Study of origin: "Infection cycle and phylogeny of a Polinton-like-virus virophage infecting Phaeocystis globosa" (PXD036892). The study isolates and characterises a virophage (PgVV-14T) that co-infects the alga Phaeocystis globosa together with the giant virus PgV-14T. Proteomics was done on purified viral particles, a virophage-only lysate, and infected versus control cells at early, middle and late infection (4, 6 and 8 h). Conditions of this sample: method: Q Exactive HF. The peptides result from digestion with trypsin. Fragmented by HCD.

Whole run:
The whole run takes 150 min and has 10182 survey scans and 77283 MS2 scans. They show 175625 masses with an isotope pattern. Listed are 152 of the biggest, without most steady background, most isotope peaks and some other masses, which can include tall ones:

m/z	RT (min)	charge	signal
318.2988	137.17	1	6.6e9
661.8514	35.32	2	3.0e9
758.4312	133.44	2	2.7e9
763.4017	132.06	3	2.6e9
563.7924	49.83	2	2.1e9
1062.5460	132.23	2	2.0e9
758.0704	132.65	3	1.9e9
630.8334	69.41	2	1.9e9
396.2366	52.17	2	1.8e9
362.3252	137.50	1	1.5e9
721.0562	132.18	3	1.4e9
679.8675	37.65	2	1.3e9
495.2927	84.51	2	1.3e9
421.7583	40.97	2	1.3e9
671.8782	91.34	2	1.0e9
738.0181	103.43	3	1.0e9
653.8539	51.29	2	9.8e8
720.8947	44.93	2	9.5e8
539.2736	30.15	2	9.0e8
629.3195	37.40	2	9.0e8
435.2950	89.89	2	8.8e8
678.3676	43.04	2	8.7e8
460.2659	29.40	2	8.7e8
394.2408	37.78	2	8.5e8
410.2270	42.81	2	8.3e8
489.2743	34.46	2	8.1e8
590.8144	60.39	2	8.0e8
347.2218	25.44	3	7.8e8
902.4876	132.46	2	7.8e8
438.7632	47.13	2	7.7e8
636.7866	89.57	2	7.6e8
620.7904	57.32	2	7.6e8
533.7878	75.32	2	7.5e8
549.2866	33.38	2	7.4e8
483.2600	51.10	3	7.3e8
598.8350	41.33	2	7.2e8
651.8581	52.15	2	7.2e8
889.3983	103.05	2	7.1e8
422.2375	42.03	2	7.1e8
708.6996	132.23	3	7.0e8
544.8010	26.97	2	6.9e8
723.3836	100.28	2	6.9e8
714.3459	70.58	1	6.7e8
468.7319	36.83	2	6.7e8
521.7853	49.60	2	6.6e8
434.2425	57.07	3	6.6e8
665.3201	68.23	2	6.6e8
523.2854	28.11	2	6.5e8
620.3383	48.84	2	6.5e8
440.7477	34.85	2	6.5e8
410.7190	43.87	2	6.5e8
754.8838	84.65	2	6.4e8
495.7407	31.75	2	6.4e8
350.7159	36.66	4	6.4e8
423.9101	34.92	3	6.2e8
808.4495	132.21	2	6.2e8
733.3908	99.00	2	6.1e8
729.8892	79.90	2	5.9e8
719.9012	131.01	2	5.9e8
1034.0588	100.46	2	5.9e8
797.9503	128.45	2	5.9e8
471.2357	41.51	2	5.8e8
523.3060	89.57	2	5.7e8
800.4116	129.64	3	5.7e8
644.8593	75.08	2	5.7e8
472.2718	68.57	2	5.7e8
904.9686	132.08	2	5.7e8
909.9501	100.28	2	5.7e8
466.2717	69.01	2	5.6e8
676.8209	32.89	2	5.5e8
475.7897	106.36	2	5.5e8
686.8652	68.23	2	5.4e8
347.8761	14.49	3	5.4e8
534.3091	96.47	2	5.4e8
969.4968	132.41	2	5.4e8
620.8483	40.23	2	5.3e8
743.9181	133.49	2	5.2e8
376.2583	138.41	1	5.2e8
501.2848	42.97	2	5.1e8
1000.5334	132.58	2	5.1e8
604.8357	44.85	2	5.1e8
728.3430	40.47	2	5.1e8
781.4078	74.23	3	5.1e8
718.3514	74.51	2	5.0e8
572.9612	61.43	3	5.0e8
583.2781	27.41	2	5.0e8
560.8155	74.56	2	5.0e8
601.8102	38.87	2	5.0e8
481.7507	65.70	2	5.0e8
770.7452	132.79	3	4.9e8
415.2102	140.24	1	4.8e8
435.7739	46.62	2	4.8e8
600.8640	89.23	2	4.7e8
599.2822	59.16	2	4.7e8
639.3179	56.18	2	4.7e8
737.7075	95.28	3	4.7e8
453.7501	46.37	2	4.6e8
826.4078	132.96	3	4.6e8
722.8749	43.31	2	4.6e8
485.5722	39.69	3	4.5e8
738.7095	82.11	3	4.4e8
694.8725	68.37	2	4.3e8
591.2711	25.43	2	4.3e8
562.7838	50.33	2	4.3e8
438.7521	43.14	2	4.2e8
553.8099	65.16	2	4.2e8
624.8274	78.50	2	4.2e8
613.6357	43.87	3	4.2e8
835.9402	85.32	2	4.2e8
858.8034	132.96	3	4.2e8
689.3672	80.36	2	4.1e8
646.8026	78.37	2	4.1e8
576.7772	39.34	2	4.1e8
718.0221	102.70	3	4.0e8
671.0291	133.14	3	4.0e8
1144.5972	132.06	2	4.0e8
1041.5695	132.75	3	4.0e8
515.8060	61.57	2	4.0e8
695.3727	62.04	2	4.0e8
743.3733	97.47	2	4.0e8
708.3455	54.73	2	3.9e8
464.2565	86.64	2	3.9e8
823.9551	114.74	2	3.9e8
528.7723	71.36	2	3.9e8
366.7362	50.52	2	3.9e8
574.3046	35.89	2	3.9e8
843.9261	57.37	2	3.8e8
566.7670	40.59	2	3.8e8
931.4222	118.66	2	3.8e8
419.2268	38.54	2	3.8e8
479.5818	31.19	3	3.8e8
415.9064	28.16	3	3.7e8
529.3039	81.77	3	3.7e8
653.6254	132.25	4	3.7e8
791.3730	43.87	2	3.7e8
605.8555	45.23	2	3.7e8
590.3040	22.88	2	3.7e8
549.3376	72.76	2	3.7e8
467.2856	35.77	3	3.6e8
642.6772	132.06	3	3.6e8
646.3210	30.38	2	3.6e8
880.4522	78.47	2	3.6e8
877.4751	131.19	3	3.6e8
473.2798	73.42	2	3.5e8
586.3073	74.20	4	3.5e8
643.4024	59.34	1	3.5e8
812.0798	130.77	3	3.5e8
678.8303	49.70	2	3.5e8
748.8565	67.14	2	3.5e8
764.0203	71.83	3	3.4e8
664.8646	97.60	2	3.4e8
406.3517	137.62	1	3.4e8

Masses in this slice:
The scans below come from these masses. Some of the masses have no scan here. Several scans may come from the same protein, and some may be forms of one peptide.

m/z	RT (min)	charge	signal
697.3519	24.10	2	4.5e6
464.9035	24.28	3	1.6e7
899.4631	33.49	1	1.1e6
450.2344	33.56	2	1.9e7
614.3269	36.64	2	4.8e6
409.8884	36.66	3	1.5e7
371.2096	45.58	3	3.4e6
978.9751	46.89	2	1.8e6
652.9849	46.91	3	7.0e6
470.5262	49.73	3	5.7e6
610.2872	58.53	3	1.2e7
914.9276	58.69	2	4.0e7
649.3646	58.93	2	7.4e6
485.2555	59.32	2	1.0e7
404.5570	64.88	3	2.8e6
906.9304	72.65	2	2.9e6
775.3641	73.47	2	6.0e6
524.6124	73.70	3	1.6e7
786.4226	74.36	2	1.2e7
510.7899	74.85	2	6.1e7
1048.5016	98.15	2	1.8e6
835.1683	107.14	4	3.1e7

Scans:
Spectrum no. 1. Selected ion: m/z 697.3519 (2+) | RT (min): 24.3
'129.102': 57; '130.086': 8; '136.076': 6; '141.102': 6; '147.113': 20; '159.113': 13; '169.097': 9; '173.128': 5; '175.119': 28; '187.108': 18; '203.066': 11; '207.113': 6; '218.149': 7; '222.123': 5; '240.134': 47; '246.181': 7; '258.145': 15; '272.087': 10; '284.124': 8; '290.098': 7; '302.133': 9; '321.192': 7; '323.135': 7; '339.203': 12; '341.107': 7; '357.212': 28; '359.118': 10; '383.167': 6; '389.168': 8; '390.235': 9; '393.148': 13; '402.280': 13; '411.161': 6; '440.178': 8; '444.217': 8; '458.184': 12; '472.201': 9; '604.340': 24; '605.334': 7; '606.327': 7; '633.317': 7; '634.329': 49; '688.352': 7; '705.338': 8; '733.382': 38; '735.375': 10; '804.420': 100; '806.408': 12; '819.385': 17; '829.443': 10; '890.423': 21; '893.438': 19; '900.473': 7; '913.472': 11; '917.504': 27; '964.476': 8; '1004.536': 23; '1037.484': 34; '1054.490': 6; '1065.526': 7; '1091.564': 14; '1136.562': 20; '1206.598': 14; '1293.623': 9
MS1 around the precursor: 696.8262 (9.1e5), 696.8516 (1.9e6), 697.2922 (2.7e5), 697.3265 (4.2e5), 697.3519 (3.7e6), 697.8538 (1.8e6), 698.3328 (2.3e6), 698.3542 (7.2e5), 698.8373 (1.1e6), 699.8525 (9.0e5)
Proposed sequence: VSDSSIAESDVKR at M+1 99%
From: Uncharacterized protein (PANT1444_LOCUS4062, A0A7S0E5G4, Phaeocystis antarctica)
Peaks accounted for: 159.113 a2; 169.097 b2-H2O; 175.119 y1; 187.108 b2; 272.087 internal SDS-H2O; 284.124 b3-H2O; 290.098 internal SDS; 302.133 b3; 389.168 b4; 402.280 y3; 458.184 b5-H2O; 604.340 y5; 733.382 y6; 804.420 y7; 900.473 y8-NH3; 917.504 y8; 1004.536 y9; 1091.564 y10; 1206.598 y11; 1293.623 y12

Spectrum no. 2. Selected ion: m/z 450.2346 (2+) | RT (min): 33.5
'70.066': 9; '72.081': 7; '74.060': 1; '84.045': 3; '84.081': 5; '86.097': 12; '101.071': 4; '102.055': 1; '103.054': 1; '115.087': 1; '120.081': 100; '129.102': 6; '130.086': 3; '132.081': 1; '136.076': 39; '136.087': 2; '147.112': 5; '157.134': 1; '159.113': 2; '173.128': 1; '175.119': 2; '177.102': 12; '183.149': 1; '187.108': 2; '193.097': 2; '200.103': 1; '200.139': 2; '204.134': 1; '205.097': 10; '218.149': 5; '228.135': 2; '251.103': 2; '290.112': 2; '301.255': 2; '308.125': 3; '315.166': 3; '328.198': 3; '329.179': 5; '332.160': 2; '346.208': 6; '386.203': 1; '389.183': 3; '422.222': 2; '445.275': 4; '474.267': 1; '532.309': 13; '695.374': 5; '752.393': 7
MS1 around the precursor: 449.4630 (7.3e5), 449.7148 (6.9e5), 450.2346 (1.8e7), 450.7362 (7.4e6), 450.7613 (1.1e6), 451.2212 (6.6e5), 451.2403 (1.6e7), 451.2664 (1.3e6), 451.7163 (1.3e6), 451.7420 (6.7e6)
Proposed sequence: FGYSVQAK 99%
From: GUN4-like domain-containing protein (PCOR1465_LOCUS527, A0A7S1MZA2, Phaeocystis cordata)
Peaks accounted for: 72.081 imm(V); 84.045 imm(Q-NH3); 84.081 imm(K-NH3); 101.071 imm(Q); 120.081 imm(F); 129.102 y1-H2O; 130.086 y1-NH3; 136.076 imm(Y); 147.112 y1; 159.113 internal SV-CO; 177.102 a2; 187.108 internal SV; 200.103 internal QA; 200.139 y2-H2O; 205.097 b2; 218.149 y2; 228.135 internal VQ; 251.103 internal YS; 290.112 internal GYS-H2O; 308.125 internal GYS; 315.166 internal SVQ; 328.198 y3-H2O; 329.179 y3-NH3; 346.208 y3; 386.203 internal SVQA; 445.275 y4; 532.309 y5; 695.374 y6; 752.393 y7

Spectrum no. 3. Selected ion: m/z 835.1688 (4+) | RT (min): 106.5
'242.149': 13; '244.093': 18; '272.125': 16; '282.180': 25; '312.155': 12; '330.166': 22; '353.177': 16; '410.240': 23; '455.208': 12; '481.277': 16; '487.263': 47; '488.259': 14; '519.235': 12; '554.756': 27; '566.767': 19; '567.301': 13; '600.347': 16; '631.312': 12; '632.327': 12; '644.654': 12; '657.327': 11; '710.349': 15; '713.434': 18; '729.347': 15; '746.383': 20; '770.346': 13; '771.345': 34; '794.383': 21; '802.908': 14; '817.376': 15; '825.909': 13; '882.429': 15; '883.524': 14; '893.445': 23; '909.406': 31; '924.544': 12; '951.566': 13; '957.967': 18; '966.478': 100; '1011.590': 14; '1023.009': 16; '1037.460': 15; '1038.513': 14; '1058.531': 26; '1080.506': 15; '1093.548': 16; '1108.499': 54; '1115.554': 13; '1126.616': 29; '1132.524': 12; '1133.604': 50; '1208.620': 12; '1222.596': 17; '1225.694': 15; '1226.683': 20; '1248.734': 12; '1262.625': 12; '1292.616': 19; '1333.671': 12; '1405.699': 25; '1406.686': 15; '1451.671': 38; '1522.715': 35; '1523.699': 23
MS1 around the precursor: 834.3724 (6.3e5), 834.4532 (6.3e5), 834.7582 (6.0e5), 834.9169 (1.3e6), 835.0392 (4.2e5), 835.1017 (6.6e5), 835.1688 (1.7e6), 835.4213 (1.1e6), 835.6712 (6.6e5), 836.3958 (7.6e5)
Proposed sequence: no reliable match

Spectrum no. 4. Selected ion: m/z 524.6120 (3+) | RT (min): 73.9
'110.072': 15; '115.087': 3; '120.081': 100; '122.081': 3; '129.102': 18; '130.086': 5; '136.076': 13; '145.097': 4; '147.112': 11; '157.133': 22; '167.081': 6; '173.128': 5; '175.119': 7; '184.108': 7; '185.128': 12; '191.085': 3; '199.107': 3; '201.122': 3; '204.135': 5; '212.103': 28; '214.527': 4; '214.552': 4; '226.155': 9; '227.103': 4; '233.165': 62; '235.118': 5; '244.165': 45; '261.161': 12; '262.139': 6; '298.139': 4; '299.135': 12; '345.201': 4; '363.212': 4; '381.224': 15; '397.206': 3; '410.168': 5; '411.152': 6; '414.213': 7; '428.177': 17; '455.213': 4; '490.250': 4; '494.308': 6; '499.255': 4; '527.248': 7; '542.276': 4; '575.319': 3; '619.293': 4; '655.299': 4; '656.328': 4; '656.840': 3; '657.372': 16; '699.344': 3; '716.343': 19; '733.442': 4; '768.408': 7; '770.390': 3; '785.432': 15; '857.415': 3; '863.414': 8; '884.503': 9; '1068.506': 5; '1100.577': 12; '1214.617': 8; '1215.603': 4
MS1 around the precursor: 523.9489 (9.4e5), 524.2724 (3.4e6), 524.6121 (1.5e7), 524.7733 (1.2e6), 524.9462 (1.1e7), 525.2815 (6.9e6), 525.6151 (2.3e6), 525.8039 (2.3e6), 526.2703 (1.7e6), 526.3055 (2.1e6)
Proposed sequence: IFPNSEVQYLHPK 99%
From: Photosystem I reaction center subunit II (psaD, G9FI62, Phaeocystis antarctica)
Peaks accounted for: 110.072 imm(H); 120.081 imm(F); 129.102 y1-H2O; 130.086 y1-NH3; 136.076 imm(Y); 147.112 y1; 184.108 internal PN-CO; 212.103 internal PN; 226.155 y2-H2O; 233.165 a2; 235.118 internal HP; 244.165 y2; 261.161 b2; 299.135 internal PNS; 363.212 y3-H2O; 381.224 y3; 414.213 internal YLH; 428.177 internal PNSE; 494.308 y4; 527.248 internal PNSEV; 542.276 y9-NH3++; 657.372 y5; 768.408 y6-NH3; 785.432 y6; 884.503 y7; 1100.577 y9; 1214.617 y10

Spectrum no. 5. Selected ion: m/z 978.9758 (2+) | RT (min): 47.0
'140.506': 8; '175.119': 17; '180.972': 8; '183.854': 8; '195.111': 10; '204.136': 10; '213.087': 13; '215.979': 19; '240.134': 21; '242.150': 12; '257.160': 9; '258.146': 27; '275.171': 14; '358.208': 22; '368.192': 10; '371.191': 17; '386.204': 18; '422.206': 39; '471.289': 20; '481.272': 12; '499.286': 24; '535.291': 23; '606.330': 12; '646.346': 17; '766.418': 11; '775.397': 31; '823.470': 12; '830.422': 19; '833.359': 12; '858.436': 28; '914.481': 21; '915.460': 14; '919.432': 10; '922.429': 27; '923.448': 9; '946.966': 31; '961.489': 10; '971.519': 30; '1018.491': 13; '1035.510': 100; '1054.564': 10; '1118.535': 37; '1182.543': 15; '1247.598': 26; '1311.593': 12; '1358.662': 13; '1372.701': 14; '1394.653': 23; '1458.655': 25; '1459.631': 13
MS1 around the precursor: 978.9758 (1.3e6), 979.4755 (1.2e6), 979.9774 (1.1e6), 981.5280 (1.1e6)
Proposed sequence: KEQIFEM[Oxidation]PTSGSAIM[Oxidation]QK 99%
From: Photosystem I reaction center subunit II (psaD, G9FI62, Phaeocystis antarctica)
Peaks accounted for: 240.134 b2-H2O; 242.150 internal QI; 257.160 y2-H2O; 258.146 b2; 275.171 y2; 358.208 a3; 368.192 b3-H2O; 371.191 internal EQI; 386.204 b3; 422.206 y3; 471.289 a4; 481.272 b4-H2O; 499.286 b4; 535.291 y4; 606.330 y5; 646.346 b5; 775.397 b6; 858.436 b7-CH4SO; 922.429 b7; 971.519 y10-CH4SO; 1018.491 y10-NH3; 1035.510 y10; 1182.543 y11; 1247.598 y12-CH4SO; 1311.593 y12; 1358.662 b13-CH4SO; 1394.653 y13-CH4SO; 1458.655 y13

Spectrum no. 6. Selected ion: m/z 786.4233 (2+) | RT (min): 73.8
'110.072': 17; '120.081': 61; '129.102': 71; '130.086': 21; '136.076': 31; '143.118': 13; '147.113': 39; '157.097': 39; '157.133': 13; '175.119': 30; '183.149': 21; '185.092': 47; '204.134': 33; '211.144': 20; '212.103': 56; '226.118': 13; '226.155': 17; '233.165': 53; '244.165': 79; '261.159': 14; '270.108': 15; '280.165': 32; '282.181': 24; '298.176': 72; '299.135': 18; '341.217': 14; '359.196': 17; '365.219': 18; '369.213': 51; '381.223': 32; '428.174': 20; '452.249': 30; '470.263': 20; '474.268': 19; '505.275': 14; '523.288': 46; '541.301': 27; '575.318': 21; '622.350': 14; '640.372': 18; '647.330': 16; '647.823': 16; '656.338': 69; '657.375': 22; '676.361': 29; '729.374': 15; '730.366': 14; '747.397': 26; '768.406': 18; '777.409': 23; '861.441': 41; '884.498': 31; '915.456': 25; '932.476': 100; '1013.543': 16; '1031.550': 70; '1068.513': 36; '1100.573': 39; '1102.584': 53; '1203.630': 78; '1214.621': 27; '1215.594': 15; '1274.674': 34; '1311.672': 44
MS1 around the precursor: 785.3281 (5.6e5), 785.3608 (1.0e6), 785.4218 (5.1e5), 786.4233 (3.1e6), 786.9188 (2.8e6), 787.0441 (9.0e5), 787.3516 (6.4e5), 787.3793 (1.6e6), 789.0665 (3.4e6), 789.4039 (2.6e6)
The same neutral mass as scan 4, at another charge and at about the same time. Shared peaks include scan 4's b2, y1, y2, y3, y5, y7, y9 and y10.
Proposed sequence: IFPNSEVQYLHPK 90%
From: Photosystem I reaction center subunit II (psaD, G9FI62, Phaeocystis antarctica)
Peaks accounted for: 110.072 imm(H); 120.081 imm(F); 129.102 y1-H2O; 130.086 y1-NH3; 136.076 imm(Y); 147.113 y1; 226.155 y2-H2O; 233.165 a2; 244.165 y2; 261.159 b2; 299.135 internal PNS; 381.223 y3; 428.174 internal PNSE; 647.330 y11-H2O++; 647.823 y11-NH3++; 656.338 y11++; 657.375 y5; 768.406 y6-NH3; 777.409 precursor-H2O++; 884.498 y7; 915.456 b8; 1013.543 y8; 1100.573 y9; 1214.621 y10; 1311.672 y11

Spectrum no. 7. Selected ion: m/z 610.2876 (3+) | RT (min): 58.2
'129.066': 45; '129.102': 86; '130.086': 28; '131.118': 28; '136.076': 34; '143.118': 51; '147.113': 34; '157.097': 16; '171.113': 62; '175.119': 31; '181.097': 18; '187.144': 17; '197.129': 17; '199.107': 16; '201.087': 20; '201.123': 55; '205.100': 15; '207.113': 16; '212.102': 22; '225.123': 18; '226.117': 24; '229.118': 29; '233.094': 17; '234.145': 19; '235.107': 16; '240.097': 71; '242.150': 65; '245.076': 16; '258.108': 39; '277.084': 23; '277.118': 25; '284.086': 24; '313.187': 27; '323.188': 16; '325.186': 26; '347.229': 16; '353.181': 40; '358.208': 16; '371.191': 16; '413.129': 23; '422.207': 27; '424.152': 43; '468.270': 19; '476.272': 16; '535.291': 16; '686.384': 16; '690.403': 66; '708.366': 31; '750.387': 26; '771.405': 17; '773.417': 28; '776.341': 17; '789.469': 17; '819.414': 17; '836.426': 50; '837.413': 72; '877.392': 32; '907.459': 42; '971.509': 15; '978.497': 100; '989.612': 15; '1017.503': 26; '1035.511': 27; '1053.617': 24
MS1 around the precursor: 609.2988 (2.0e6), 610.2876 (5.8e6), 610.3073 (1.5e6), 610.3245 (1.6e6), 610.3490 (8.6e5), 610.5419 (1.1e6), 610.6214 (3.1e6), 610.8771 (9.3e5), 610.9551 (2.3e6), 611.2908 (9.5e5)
Against scan 5, the neutral mass is about 128.10 Da lighter. Shared peaks include that scan's y3, y4 and y10. Moved by the same mass: that scan's b3 to 258.108 (b2 here), b4 to 371.191 (b3 here).
Proposed sequence: EQIFEM[Oxidation]PTSGSAIM[Oxidation]QK 99%
From: Photosystem I reaction center subunit II (psaD, G9FI62, Phaeocystis antarctica)
Peaks accounted for: 129.102 y1-H2O; 130.086 y1-NH3; 147.113 y1; 240.097 b2-H2O; 258.108 b2; 353.181 b3-H2O; 358.208 y3-CH4SO; 371.191 b3; 422.207 y3; 424.152 internal FEM[Oxidation]; 535.291 y4; 686.384 y7-CH4SO; 750.387 y7; 773.417 y8-CH4SO; 837.413 y8; 971.509 y10-CH4SO; 1017.503 y10-H2O; 1035.511 y10
Probably mixed in: EGDEVTLEISK, 2+, precursor 610.31. Ions: 234.145 y2; 347.229 y3; 476.272 y4; 690.403 y6; 789.469 y7

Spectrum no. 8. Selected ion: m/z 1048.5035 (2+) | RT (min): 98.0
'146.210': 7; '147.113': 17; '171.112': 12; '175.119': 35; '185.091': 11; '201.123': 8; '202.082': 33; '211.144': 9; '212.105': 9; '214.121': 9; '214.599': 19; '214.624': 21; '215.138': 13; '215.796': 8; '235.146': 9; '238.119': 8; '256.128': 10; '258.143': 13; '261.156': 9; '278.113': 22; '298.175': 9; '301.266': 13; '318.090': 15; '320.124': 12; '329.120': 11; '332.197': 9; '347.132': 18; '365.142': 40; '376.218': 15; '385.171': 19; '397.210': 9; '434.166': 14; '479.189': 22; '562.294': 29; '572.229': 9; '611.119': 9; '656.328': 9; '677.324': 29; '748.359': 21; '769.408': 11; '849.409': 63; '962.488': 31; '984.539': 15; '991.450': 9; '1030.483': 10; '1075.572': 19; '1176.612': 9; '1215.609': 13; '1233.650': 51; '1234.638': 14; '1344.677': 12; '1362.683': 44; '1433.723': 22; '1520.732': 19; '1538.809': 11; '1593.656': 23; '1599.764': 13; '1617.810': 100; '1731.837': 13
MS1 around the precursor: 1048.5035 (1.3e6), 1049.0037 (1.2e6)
Proposed sequence: NSYNPSAEGTLITADWTQK 99%
From: aspartate kinase (PANT1444_LOCUS13480, A0A7S0EUU4, Phaeocystis antarctica)
Peaks accounted for: 147.113 y1; 185.091 internal PS; 202.082 b2; 215.138 internal TL; 238.119 internal PSA-H2O; 256.128 internal PSA; 258.143 y2-NH3; 278.113 internal YN; 347.132 b3-H2O; 365.142 b3; 376.218 y3; 385.171 internal PSAE; 479.189 b4; 562.294 y4; 677.324 y5; 748.359 y6; 849.409 y7; 962.488 y8; 1075.572 y9; 1176.612 y10; 1233.650 y11; 1344.677 y12-H2O; 1362.683 y12; 1433.723 y13; 1520.732 y14; 1617.810 y15; 1731.837 y16

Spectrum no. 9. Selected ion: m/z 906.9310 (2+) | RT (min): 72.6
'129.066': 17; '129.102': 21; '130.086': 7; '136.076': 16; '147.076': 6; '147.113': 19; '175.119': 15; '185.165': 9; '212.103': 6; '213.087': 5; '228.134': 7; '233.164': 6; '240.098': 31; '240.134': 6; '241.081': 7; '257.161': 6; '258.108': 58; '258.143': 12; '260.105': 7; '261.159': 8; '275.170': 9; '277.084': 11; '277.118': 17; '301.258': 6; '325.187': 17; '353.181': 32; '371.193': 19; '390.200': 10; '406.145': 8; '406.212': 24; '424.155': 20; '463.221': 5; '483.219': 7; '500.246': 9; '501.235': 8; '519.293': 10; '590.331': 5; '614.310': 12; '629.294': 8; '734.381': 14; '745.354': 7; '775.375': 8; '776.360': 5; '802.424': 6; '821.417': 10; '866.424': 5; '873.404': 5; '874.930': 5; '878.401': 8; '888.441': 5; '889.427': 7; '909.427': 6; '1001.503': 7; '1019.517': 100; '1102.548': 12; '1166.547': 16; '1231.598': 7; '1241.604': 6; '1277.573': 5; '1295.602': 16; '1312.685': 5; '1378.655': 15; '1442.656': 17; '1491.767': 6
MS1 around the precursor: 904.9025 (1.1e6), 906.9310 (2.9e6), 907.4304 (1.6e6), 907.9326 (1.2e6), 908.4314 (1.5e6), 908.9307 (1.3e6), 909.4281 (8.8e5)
Relative to scan 7, this peptide measures about 15.99 Da lighter. The peaks in common include that scan's b2, b3 and y1. Shifted by that mass: scan 7's y3 to 406.212, y4 to 519.293, y7 to 734.381, y8 to 821.417, y10 to 1019.517.
Proposed sequence: EQIFEM[Oxidation]PTSGSAIMQK 99%
From: Photosystem I reaction center subunit II (psaD, G9FI62, Phaeocystis antarctica)
Peaks accounted for: 129.102 y1-H2O; 130.086 y1-NH3; 147.113 y1; 233.164 internal IF-CO; 240.098 b2-H2O; 241.081 b2-NH3; 257.161 y2-H2O; 258.108 b2; 258.143 y2-NH3; 260.105 internal MQ; 261.159 internal IF; 275.170 y2; 277.084 internal EM[Oxidation]; 277.118 internal FE; 353.181 b3-H2O; 371.193 b3; 390.200 internal IFE; 406.145 internal FEM[Oxidation]-H2O; 406.212 y3; 424.155 internal FEM[Oxidation]; 500.246 b4-H2O; 501.235 b4-NH3; 519.293 y4; 590.331 y5; 629.294 b5-H2O; 734.381 y7; 821.417 y8; 874.930 precursor-CH4SO++; 1001.503 y10-H2O; 1019.517 y10; 1102.548 y11-CH4SO; 1166.547 y11; 1231.598 y12-CH4SO; 1277.573 y12-H2O; 1295.602 y12; 1442.656 y13

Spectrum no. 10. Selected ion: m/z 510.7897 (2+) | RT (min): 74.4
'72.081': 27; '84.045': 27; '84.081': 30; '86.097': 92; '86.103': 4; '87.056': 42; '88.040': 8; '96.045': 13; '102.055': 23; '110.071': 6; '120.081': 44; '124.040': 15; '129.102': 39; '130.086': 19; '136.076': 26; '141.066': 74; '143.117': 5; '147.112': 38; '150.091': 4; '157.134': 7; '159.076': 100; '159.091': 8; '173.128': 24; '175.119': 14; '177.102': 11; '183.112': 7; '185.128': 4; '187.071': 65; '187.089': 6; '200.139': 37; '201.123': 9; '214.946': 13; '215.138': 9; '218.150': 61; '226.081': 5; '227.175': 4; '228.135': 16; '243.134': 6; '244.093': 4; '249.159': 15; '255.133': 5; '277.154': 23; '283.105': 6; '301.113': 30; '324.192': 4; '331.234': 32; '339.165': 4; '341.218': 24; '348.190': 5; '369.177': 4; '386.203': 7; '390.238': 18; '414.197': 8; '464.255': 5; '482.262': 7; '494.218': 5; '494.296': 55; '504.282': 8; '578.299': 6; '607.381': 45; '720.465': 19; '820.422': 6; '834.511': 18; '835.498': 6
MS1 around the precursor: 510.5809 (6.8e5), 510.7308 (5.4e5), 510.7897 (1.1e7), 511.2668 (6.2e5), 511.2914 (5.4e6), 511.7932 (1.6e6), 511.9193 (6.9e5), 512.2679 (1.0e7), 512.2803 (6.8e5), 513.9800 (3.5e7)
Proposed sequence: GENLLYLAK 99%
From: Photosystem I reaction center subunit II (psaD, G9FI62, Phaeocystis antarctica)
Peaks accounted for: 84.045 imm(E-H2O); 84.081 imm(K-NH3); 86.097 imm(L/I); 87.056 imm(N); 102.055 imm(E); 129.102 y1-H2O; 130.086 y1-NH3; 136.076 imm(Y); 147.112 y1; 157.134 internal LA-CO; 159.076 a2; 185.128 internal LA; 187.071 b2; 200.139 y2-H2O; 201.123 y2-NH3; 218.150 y2; 226.081 internal EN-H2O; 227.175 internal LL; 228.135 internal NL; 244.093 internal EN; 249.159 internal LY-CO; 277.154 internal LY; 283.105 b3-H2O; 301.113 b3; 331.234 y3; 341.218 internal NLL; 348.190 internal YLA; 386.203 a4; 390.238 internal LLY; 414.197 b4; 494.296 y4; 504.282 internal NLLY; 607.381 y5; 720.465 y6; 834.511 y7

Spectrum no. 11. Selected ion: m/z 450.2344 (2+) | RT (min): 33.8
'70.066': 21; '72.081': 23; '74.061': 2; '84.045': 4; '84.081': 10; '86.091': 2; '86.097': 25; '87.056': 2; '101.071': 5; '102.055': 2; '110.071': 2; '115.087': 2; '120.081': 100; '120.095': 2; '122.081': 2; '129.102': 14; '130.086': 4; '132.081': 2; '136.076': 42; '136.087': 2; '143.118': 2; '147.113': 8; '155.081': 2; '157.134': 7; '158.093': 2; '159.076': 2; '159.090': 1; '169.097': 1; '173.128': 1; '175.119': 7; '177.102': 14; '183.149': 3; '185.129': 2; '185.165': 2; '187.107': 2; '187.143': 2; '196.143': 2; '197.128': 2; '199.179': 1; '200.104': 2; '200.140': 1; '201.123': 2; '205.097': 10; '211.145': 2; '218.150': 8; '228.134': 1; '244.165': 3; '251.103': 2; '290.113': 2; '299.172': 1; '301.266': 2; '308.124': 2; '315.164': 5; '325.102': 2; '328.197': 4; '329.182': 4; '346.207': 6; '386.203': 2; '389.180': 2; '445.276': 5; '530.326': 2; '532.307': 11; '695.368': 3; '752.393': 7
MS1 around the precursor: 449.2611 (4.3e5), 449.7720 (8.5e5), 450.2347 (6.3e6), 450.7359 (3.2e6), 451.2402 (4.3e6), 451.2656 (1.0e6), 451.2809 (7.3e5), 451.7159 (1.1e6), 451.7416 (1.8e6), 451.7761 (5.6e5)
Same precursor as scan 2 and at about the same time. The peaks in common include scan 2's b2, y1, y2, y3, y4, y5, y6 and y7.
Proposed sequence: FGYSVQAK 99%
From: GUN4-like domain-containing protein (PCOR1465_LOCUS527, A0A7S1MZA2, Phaeocystis cordata)
Peaks accounted for: 72.081 imm(V); 84.045 imm(Q-NH3); 84.081 imm(K-NH3); 101.071 imm(Q); 120.081 imm(F); 129.102 y1-H2O; 130.086 y1-NH3; 136.076 imm(Y); 147.113 y1; 169.097 internal SV-H2O; 177.102 a2; 187.107 internal SV; 200.104 internal QA; 200.140 y2-H2O; 201.123 y2-NH3; 205.097 b2; 218.150 y2; 228.134 internal VQ; 251.103 internal YS; 290.113 internal GYS-H2O; 299.172 internal VQA; 308.124 internal GYS; 315.164 internal SVQ; 328.197 y3-H2O; 329.182 y3-NH3; 346.207 y3; 386.203 internal SVQA; 445.276 y4; 532.307 y5; 695.368 y6; 752.393 y7

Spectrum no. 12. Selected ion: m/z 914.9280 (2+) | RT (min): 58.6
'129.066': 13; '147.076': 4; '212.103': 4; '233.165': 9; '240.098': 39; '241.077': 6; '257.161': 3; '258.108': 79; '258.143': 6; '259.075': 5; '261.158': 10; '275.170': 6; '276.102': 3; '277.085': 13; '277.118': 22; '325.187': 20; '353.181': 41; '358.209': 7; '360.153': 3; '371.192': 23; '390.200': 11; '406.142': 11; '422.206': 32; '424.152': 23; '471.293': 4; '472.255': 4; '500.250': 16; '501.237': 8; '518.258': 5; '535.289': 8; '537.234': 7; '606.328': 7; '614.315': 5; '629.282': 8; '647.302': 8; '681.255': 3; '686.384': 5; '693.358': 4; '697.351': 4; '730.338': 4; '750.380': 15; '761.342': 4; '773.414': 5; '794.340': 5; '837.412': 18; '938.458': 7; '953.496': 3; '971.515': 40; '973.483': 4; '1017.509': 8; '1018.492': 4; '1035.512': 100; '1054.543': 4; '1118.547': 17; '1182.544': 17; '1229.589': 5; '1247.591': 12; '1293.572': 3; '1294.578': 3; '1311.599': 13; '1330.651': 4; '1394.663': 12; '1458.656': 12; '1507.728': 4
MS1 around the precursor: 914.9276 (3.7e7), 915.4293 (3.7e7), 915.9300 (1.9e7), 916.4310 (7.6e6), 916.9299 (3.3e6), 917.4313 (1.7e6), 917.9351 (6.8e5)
Same neutral mass as scan 7, in a different charge state and at about the same time. Shared peaks include that scan's b2, b3, y3, y4, y7, y8 and y10.
Proposed sequence: EQIFEM[Oxidation]PTSGSAIM[Oxidation]QK 99%
From: Photosystem I reaction center subunit II (psaD, G9FI62, Phaeocystis antarctica)
Peaks accounted for: 233.165 internal IF-CO; 240.098 b2-H2O; 257.161 y2-H2O; 258.108 b2; 258.143 y2-NH3; 259.075 internal EM[Oxidation]-H2O; 261.158 internal IF; 275.170 y2; 276.102 internal M[Oxidation]Q; 277.085 internal EM[Oxidation]; 277.118 internal FE; 353.181 b3-H2O; 358.209 y3-CH4SO; 371.192 b3; 390.200 internal IFE; 406.142 internal FEM[Oxidation]-H2O; 422.206 y3; 424.152 internal FEM[Oxidation]; 471.293 y4-CH4SO; 500.250 b4-H2O; 501.237 b4-NH3; 518.258 b4; 535.289 y4; 537.234 internal IFEM[Oxidation]; 606.328 y5; 647.302 b5; 686.384 y7-CH4SO; 693.358 y6; 730.338 b6-CH4SO; 750.380 y7; 773.414 y8-CH4SO; 794.340 b6; 837.412 y8; 938.458 y9; 971.515 y10-CH4SO; 1017.509 y10-H2O; 1018.492 y10-NH3; 1035.512 y10; 1118.547 y11-CH4SO; 1182.544 y11; 1247.591 y12-CH4SO; 1293.572 y12-H2O; 1294.578 y12-H2O M+1; 1311.599 y12; 1394.663 y13-CH4SO; 1458.656 y13

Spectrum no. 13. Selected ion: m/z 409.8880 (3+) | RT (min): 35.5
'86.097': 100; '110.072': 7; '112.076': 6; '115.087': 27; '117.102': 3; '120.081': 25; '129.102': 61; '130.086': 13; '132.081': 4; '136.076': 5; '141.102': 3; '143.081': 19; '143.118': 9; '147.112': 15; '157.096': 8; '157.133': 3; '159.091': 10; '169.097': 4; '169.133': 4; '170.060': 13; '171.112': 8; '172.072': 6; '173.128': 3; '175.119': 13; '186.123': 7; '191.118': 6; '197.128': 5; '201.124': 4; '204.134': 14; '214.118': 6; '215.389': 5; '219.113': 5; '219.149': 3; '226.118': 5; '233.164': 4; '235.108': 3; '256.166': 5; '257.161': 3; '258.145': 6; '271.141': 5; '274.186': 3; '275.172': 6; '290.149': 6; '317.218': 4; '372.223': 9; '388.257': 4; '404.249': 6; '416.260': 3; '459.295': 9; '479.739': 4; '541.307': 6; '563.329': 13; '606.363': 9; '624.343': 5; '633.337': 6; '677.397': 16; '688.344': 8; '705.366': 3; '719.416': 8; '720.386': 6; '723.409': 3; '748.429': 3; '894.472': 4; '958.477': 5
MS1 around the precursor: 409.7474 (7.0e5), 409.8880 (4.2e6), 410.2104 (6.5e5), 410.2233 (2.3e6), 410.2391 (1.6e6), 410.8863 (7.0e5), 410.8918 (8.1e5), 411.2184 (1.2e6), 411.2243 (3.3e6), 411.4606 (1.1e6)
Proposed sequence: LGVGNVM[Oxidation]HSIGK 99%
From: Photosystem I reaction center subunit II (psaD, G9FI62, Phaeocystis antarctica)
Peaks accounted for: 86.097 imm(L/I); 110.072 imm(H); 129.102 y1-H2O; 130.086 y1-NH3; 143.118 a2; 147.112 y1; 171.112 b2; 186.123 y2-H2O; 204.134 y2; 214.118 internal GVG; 258.145 internal SIG; 271.141 internal VGN; 317.218 y3; 404.249 y4; 479.739 y9++; 541.307 y5; 624.343 y6-CH4SO; 688.344 y6; 723.409 y7-CH4SO; 894.472 y9-CH4SO; 958.477 y9

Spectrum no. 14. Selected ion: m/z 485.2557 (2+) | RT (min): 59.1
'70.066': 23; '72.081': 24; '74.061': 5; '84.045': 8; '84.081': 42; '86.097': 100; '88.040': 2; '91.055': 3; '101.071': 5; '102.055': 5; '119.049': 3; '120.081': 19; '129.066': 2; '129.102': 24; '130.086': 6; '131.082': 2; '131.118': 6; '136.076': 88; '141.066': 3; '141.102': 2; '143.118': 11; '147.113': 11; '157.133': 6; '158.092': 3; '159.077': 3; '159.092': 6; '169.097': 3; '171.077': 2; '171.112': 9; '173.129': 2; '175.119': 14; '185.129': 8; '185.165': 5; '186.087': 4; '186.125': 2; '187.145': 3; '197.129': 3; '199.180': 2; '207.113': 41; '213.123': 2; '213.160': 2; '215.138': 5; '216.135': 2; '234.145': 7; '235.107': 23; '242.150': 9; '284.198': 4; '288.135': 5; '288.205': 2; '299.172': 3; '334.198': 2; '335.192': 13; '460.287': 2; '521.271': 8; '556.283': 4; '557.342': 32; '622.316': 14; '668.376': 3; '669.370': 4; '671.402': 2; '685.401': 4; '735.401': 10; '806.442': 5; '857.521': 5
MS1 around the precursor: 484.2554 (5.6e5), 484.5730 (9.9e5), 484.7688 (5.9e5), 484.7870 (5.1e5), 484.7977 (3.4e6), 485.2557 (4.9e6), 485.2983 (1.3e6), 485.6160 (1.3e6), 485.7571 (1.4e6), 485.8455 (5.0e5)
Proposed sequence: YAITWTSK 99%
From: Photosystem I reaction center subunit II (psaD, G9FI62, Phaeocystis antarctica)
Peaks accounted for: 74.061 imm(T); 84.081 imm(K-NH3); 86.097 imm(L/I); 129.102 y1-H2O; 130.086 y1-NH3; 136.076 imm(Y); 147.113 y1; 157.133 internal AI-CO; 159.092 imm(W); 185.129 internal AI; 187.145 internal IT-CO; 197.129 internal IT-H2O; 207.113 a2; 215.138 internal IT; 216.135 y2-H2O; 234.145 y2; 235.107 b2; 288.135 internal TW; 335.192 y3; 521.271 y4; 622.316 y5; 735.401 y6; 806.442 y7
Probably mixed in: GLLQPATLR, 2+, precursor 484.80. Ions: 171.112 b2; 175.119 y1; 284.198 b3; 288.205 y2; 460.287 y4; 557.342 y5; 685.401 y6

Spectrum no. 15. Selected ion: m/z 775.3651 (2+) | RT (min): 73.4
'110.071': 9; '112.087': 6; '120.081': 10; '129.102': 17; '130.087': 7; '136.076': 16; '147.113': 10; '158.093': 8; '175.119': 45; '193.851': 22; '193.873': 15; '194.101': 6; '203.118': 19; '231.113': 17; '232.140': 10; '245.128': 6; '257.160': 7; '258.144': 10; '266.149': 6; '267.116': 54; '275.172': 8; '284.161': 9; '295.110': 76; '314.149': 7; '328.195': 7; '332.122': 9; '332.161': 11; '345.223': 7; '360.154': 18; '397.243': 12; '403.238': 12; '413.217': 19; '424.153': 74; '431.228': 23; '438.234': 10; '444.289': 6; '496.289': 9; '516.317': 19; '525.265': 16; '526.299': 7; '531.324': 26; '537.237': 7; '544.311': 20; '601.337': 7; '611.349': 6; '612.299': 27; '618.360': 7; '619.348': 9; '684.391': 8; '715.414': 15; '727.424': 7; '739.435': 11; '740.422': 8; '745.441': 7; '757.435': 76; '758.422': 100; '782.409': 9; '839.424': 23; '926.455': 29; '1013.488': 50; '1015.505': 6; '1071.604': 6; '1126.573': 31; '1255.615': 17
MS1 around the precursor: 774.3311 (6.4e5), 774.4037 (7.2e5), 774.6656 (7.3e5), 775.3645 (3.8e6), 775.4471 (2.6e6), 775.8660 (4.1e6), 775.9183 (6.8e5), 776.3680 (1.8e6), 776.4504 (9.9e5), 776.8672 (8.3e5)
Proposed sequence: M[Oxidation]FELSSGGISSYQK 99%
From: Uncharacterized protein (PANT1444_LOCUS4062, A0A7S0E5G4, Phaeocystis antarctica)
Peaks accounted for: 120.081 imm(F); 129.102 y1-H2O; 130.087 y1-NH3; 136.076 imm(Y); 147.113 y1; 231.113 b2-CH4SO; 257.160 y2-H2O; 258.144 y2-NH3; 267.116 a2; 275.172 y2; 295.110 b2; 360.154 b3-CH4SO; 424.153 b3; 438.234 y3; 525.265 y4; 537.237 b4; 612.299 y5; 782.409 y7; 839.424 y8; 926.455 y9; 1013.488 y10; 1126.573 y11; 1255.615 y12

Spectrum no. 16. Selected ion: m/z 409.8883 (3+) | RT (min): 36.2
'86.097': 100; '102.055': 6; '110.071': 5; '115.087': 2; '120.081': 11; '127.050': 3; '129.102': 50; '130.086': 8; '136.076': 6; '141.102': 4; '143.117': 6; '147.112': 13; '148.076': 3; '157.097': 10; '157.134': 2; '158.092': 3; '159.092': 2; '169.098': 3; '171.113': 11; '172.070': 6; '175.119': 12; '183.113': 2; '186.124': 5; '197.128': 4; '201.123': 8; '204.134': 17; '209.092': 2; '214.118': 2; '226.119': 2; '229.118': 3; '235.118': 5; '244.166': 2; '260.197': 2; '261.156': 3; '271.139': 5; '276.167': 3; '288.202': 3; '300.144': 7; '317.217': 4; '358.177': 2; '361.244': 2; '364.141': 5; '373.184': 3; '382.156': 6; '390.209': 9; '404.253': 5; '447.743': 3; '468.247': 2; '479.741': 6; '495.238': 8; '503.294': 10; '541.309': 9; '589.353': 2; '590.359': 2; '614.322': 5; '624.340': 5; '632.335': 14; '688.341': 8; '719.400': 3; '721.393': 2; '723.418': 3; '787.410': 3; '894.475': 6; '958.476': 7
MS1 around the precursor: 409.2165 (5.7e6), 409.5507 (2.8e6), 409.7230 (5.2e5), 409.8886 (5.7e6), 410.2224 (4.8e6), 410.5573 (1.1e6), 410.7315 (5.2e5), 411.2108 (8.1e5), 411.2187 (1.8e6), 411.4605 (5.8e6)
The same precursor as scan 13. Shared peaks include that scan's y1, y2, y3, y4, y5, y6, y9 and y9++.
Proposed sequence: LGVGNVM[Oxidation]HSIGK 99%
From: Photosystem I reaction center subunit II (psaD, G9FI62, Phaeocystis antarctica)
Peaks accounted for: 86.097 imm(L/I); 110.071 imm(H); 129.102 y1-H2O; 130.086 y1-NH3; 143.117 a2; 147.112 y1; 157.097 internal GV; 171.113 b2; 172.070 internal GN; 183.113 internal SI-H2O; 186.124 y2-H2O; 201.123 internal SI; 204.134 y2; 214.118 internal NV; 271.139 internal VGN; 317.217 y3; 404.253 y4; 447.743 y9-CH4SO++; 479.741 y9++; 541.309 y5; 688.341 y6; 723.418 y7-CH4SO; 787.410 y7; 894.475 y9-CH4SO; 958.476 y9

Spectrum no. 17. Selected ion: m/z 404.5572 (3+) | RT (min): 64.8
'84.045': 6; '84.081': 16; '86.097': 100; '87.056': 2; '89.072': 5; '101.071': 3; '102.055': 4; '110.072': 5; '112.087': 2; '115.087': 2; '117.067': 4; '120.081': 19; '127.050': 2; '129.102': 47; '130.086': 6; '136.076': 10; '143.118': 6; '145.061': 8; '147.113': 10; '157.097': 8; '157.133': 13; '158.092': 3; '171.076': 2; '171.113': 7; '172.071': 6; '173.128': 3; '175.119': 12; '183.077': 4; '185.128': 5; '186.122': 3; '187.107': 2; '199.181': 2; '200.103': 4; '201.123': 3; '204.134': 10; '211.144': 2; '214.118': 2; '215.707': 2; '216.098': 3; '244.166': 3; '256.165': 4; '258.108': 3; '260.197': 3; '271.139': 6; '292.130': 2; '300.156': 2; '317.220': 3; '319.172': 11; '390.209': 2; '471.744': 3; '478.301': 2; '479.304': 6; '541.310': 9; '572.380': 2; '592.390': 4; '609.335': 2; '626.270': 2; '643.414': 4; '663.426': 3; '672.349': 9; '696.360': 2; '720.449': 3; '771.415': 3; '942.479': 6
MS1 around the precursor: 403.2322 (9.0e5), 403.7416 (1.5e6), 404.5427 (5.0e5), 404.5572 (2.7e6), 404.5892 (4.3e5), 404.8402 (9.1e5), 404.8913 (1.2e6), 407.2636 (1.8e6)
Relative to scan 13, this peptide measures about 15.99 Da lighter. Shared peaks include that scan's b2, y1, y2, y3 and y5. Moved by the same mass, divided by the ion's charge: scan 13's y6 to 672.349, y9 to 942.479, y9++ to 471.744.
Proposed sequence: LGVGNVMHSIGK 99%
From: Photosystem I reaction center subunit II (psaD, G9FI62, Phaeocystis antarctica)
Peaks accounted for: 84.081 imm(K-NH3); 86.097 imm(L/I); 87.056 imm(N); 110.072 imm(H); 129.102 y1-H2O; 130.086 y1-NH3; 143.118 a2; 147.113 y1; 171.113 b2; 186.122 y2-H2O; 187.107 y2-NH3; 204.134 y2; 214.118 internal GVG; 271.139 internal VGN; 317.220 y3; 471.744 y9++; 541.310 y5; 672.349 y6; 771.415 y7; 942.479 y9

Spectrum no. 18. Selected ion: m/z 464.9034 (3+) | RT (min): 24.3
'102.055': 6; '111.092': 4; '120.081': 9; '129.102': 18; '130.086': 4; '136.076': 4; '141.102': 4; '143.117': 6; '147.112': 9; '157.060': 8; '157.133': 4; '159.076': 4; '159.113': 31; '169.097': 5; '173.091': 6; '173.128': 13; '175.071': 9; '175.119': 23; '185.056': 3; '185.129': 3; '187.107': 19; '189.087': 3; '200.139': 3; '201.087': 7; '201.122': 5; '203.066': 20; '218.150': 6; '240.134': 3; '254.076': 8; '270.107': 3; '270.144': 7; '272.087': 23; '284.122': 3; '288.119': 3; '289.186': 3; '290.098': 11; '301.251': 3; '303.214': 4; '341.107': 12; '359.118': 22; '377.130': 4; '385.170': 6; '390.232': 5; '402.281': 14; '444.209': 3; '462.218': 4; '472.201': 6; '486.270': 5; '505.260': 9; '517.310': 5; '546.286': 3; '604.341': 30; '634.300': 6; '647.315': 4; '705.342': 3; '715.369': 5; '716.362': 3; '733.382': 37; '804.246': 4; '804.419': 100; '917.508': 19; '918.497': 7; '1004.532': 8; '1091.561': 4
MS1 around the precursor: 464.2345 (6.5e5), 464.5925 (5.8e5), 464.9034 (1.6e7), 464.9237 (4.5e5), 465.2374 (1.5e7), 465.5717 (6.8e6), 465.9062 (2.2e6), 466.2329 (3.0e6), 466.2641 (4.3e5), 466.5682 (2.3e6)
Proposed sequence: VSDSSIAESDVKR 99%
From: Uncharacterized protein (PANT1444_LOCUS4062, A0A7S0E5G4, Phaeocystis antarctica)
Peaks accounted for: 102.055 imm(E); 157.060 internal SS-H2O; 157.133 internal IA-CO; 159.113 a2; 169.097 b2-H2O; 173.091 internal AE-CO; 173.128 internal SI-CO; 175.071 internal SS; 175.119 y1; 185.056 internal SD-H2O; 185.129 internal IA; 187.107 b2; 201.087 internal AE; 201.122 internal SI; 203.066 internal SD; 270.107 internal AES-H2O; 272.087 internal SDS-H2O; 284.122 b3-H2O; 288.119 internal AES; 290.098 internal SDS; 303.214 y2; 377.130 internal SDSS; 402.281 y3; 517.310 y4; 546.286 y10++; 604.341 y5; 647.315 y12++; 715.369 y6-H2O; 716.362 y6-NH3; 733.382 y6; 804.419 y7; 917.508 y8; 1004.532 y9; 1091.561 y10

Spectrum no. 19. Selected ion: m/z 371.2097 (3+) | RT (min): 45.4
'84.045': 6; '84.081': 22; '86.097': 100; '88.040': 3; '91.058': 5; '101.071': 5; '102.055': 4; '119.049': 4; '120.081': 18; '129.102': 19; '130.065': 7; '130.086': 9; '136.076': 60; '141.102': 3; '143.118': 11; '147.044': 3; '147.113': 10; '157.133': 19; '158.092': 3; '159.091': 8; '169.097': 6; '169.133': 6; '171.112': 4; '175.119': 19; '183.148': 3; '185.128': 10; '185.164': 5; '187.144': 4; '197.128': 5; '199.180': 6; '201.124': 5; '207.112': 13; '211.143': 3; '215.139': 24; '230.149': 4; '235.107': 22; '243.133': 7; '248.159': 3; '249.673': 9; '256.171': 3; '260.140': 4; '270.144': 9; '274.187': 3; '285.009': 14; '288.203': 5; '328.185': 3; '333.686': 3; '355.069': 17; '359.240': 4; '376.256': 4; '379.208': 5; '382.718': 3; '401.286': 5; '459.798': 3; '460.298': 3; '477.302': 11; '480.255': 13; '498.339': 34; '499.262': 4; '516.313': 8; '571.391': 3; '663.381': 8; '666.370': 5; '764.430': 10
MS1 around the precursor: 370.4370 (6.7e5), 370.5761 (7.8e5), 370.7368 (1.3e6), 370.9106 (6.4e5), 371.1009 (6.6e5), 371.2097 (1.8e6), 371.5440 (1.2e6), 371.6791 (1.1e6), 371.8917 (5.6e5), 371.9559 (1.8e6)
Compared with scan 14, the neutral mass is about 142.11 Da heavier. The peaks in common include that scan's b2 and y1. Shifted by that mass: scan 14's y2 to 376.256 (y3 here), y3 to 477.302 (y4 here), y4 to 663.381 (y5 here), y5 to 764.430 (y6 here).
Proposed sequence: YAITWTSK[Methyl]K 90%
From: Photosystem I reaction center subunit II (psaD, G9FI62, Phaeocystis antarctica)
Peaks accounted for: 84.081 imm(K-NH3); 86.097 imm(L/I); 129.102 y1-H2O; 130.086 y1-NH3; 136.076 imm(Y); 147.113 y1; 159.091 imm(W); 207.112 a2; 230.149 y4-H2O++; 235.107 b2; 376.256 y3; 382.718 y6++; 477.302 y4; 663.381 y5; 764.430 y6

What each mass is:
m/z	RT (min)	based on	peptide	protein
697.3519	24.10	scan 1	VSDSSIAESDVKR at M+1	Uncharacterized protein (A0A7S0E5G4)
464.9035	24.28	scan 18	VSDSSIAESDVKR	Uncharacterized protein (A0A7S0E5G4)
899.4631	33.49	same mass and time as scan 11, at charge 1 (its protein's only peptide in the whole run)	FGYSVQAK	GUN4-like domain-containing protein (A0A7S1MZA2) (rests on one peptide)
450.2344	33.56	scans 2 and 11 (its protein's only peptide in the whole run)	FGYSVQAK	GUN4-like domain-containing protein (A0A7S1MZA2) (rests on one peptide)
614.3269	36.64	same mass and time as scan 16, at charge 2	LGVGNVM[Oxidation]HSIGK	psaD
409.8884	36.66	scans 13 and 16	LGVGNVM[Oxidation]HSIGK	psaD
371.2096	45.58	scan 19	YAITWTSK[Methyl]K	psaD
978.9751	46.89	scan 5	KEQIFEM[Oxidation]PTSGSAIM[Oxidation]QK	psaD
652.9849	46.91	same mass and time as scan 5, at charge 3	KEQIFEM[Oxidation]PTSGSAIM[Oxidation]QK	psaD
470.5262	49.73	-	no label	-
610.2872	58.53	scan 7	EQIFEM[Oxidation]PTSGSAIM[Oxidation]QK	psaD
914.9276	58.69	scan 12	EQIFEM[Oxidation]PTSGSAIM[Oxidation]QK	psaD
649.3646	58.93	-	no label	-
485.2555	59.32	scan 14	YAITWTSK	psaD
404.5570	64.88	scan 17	LGVGNVMHSIGK	psaD
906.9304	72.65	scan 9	EQIFEM[Oxidation]PTSGSAIMQK	psaD
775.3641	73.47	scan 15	M[Oxidation]FELSSGGISSYQK	Uncharacterized protein (A0A7S0E5G4)
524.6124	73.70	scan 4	IFPNSEVQYLHPK	psaD
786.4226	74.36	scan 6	IFPNSEVQYLHPK	psaD
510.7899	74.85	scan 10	GENLLYLAK	psaD
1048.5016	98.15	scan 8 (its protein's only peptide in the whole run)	NSYNPSAEGTLITADWTQK	aspartate kinase (A0A7S0EUU4) (rests on one peptide)
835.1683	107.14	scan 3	no label	-

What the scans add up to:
- Scans 1, 15 and 18: 2 peptides of Uncharacterized protein (PANT1444_LOCUS4062, A0A7S0E5G4, Phaeocystis antarctica). These scans cover residues 64-77 and 112-124 of its 221 residues.
- Scans 4, 5, 6, 7, 9, 10, 12, 13, 14, 16, 17 and 19: 7 peptides of Photosystem I reaction center subunit II (psaD, G9FI62, Phaeocystis antarctica). These scans cover residues 31-64, 89-101 and 114-125 of its 141 residues.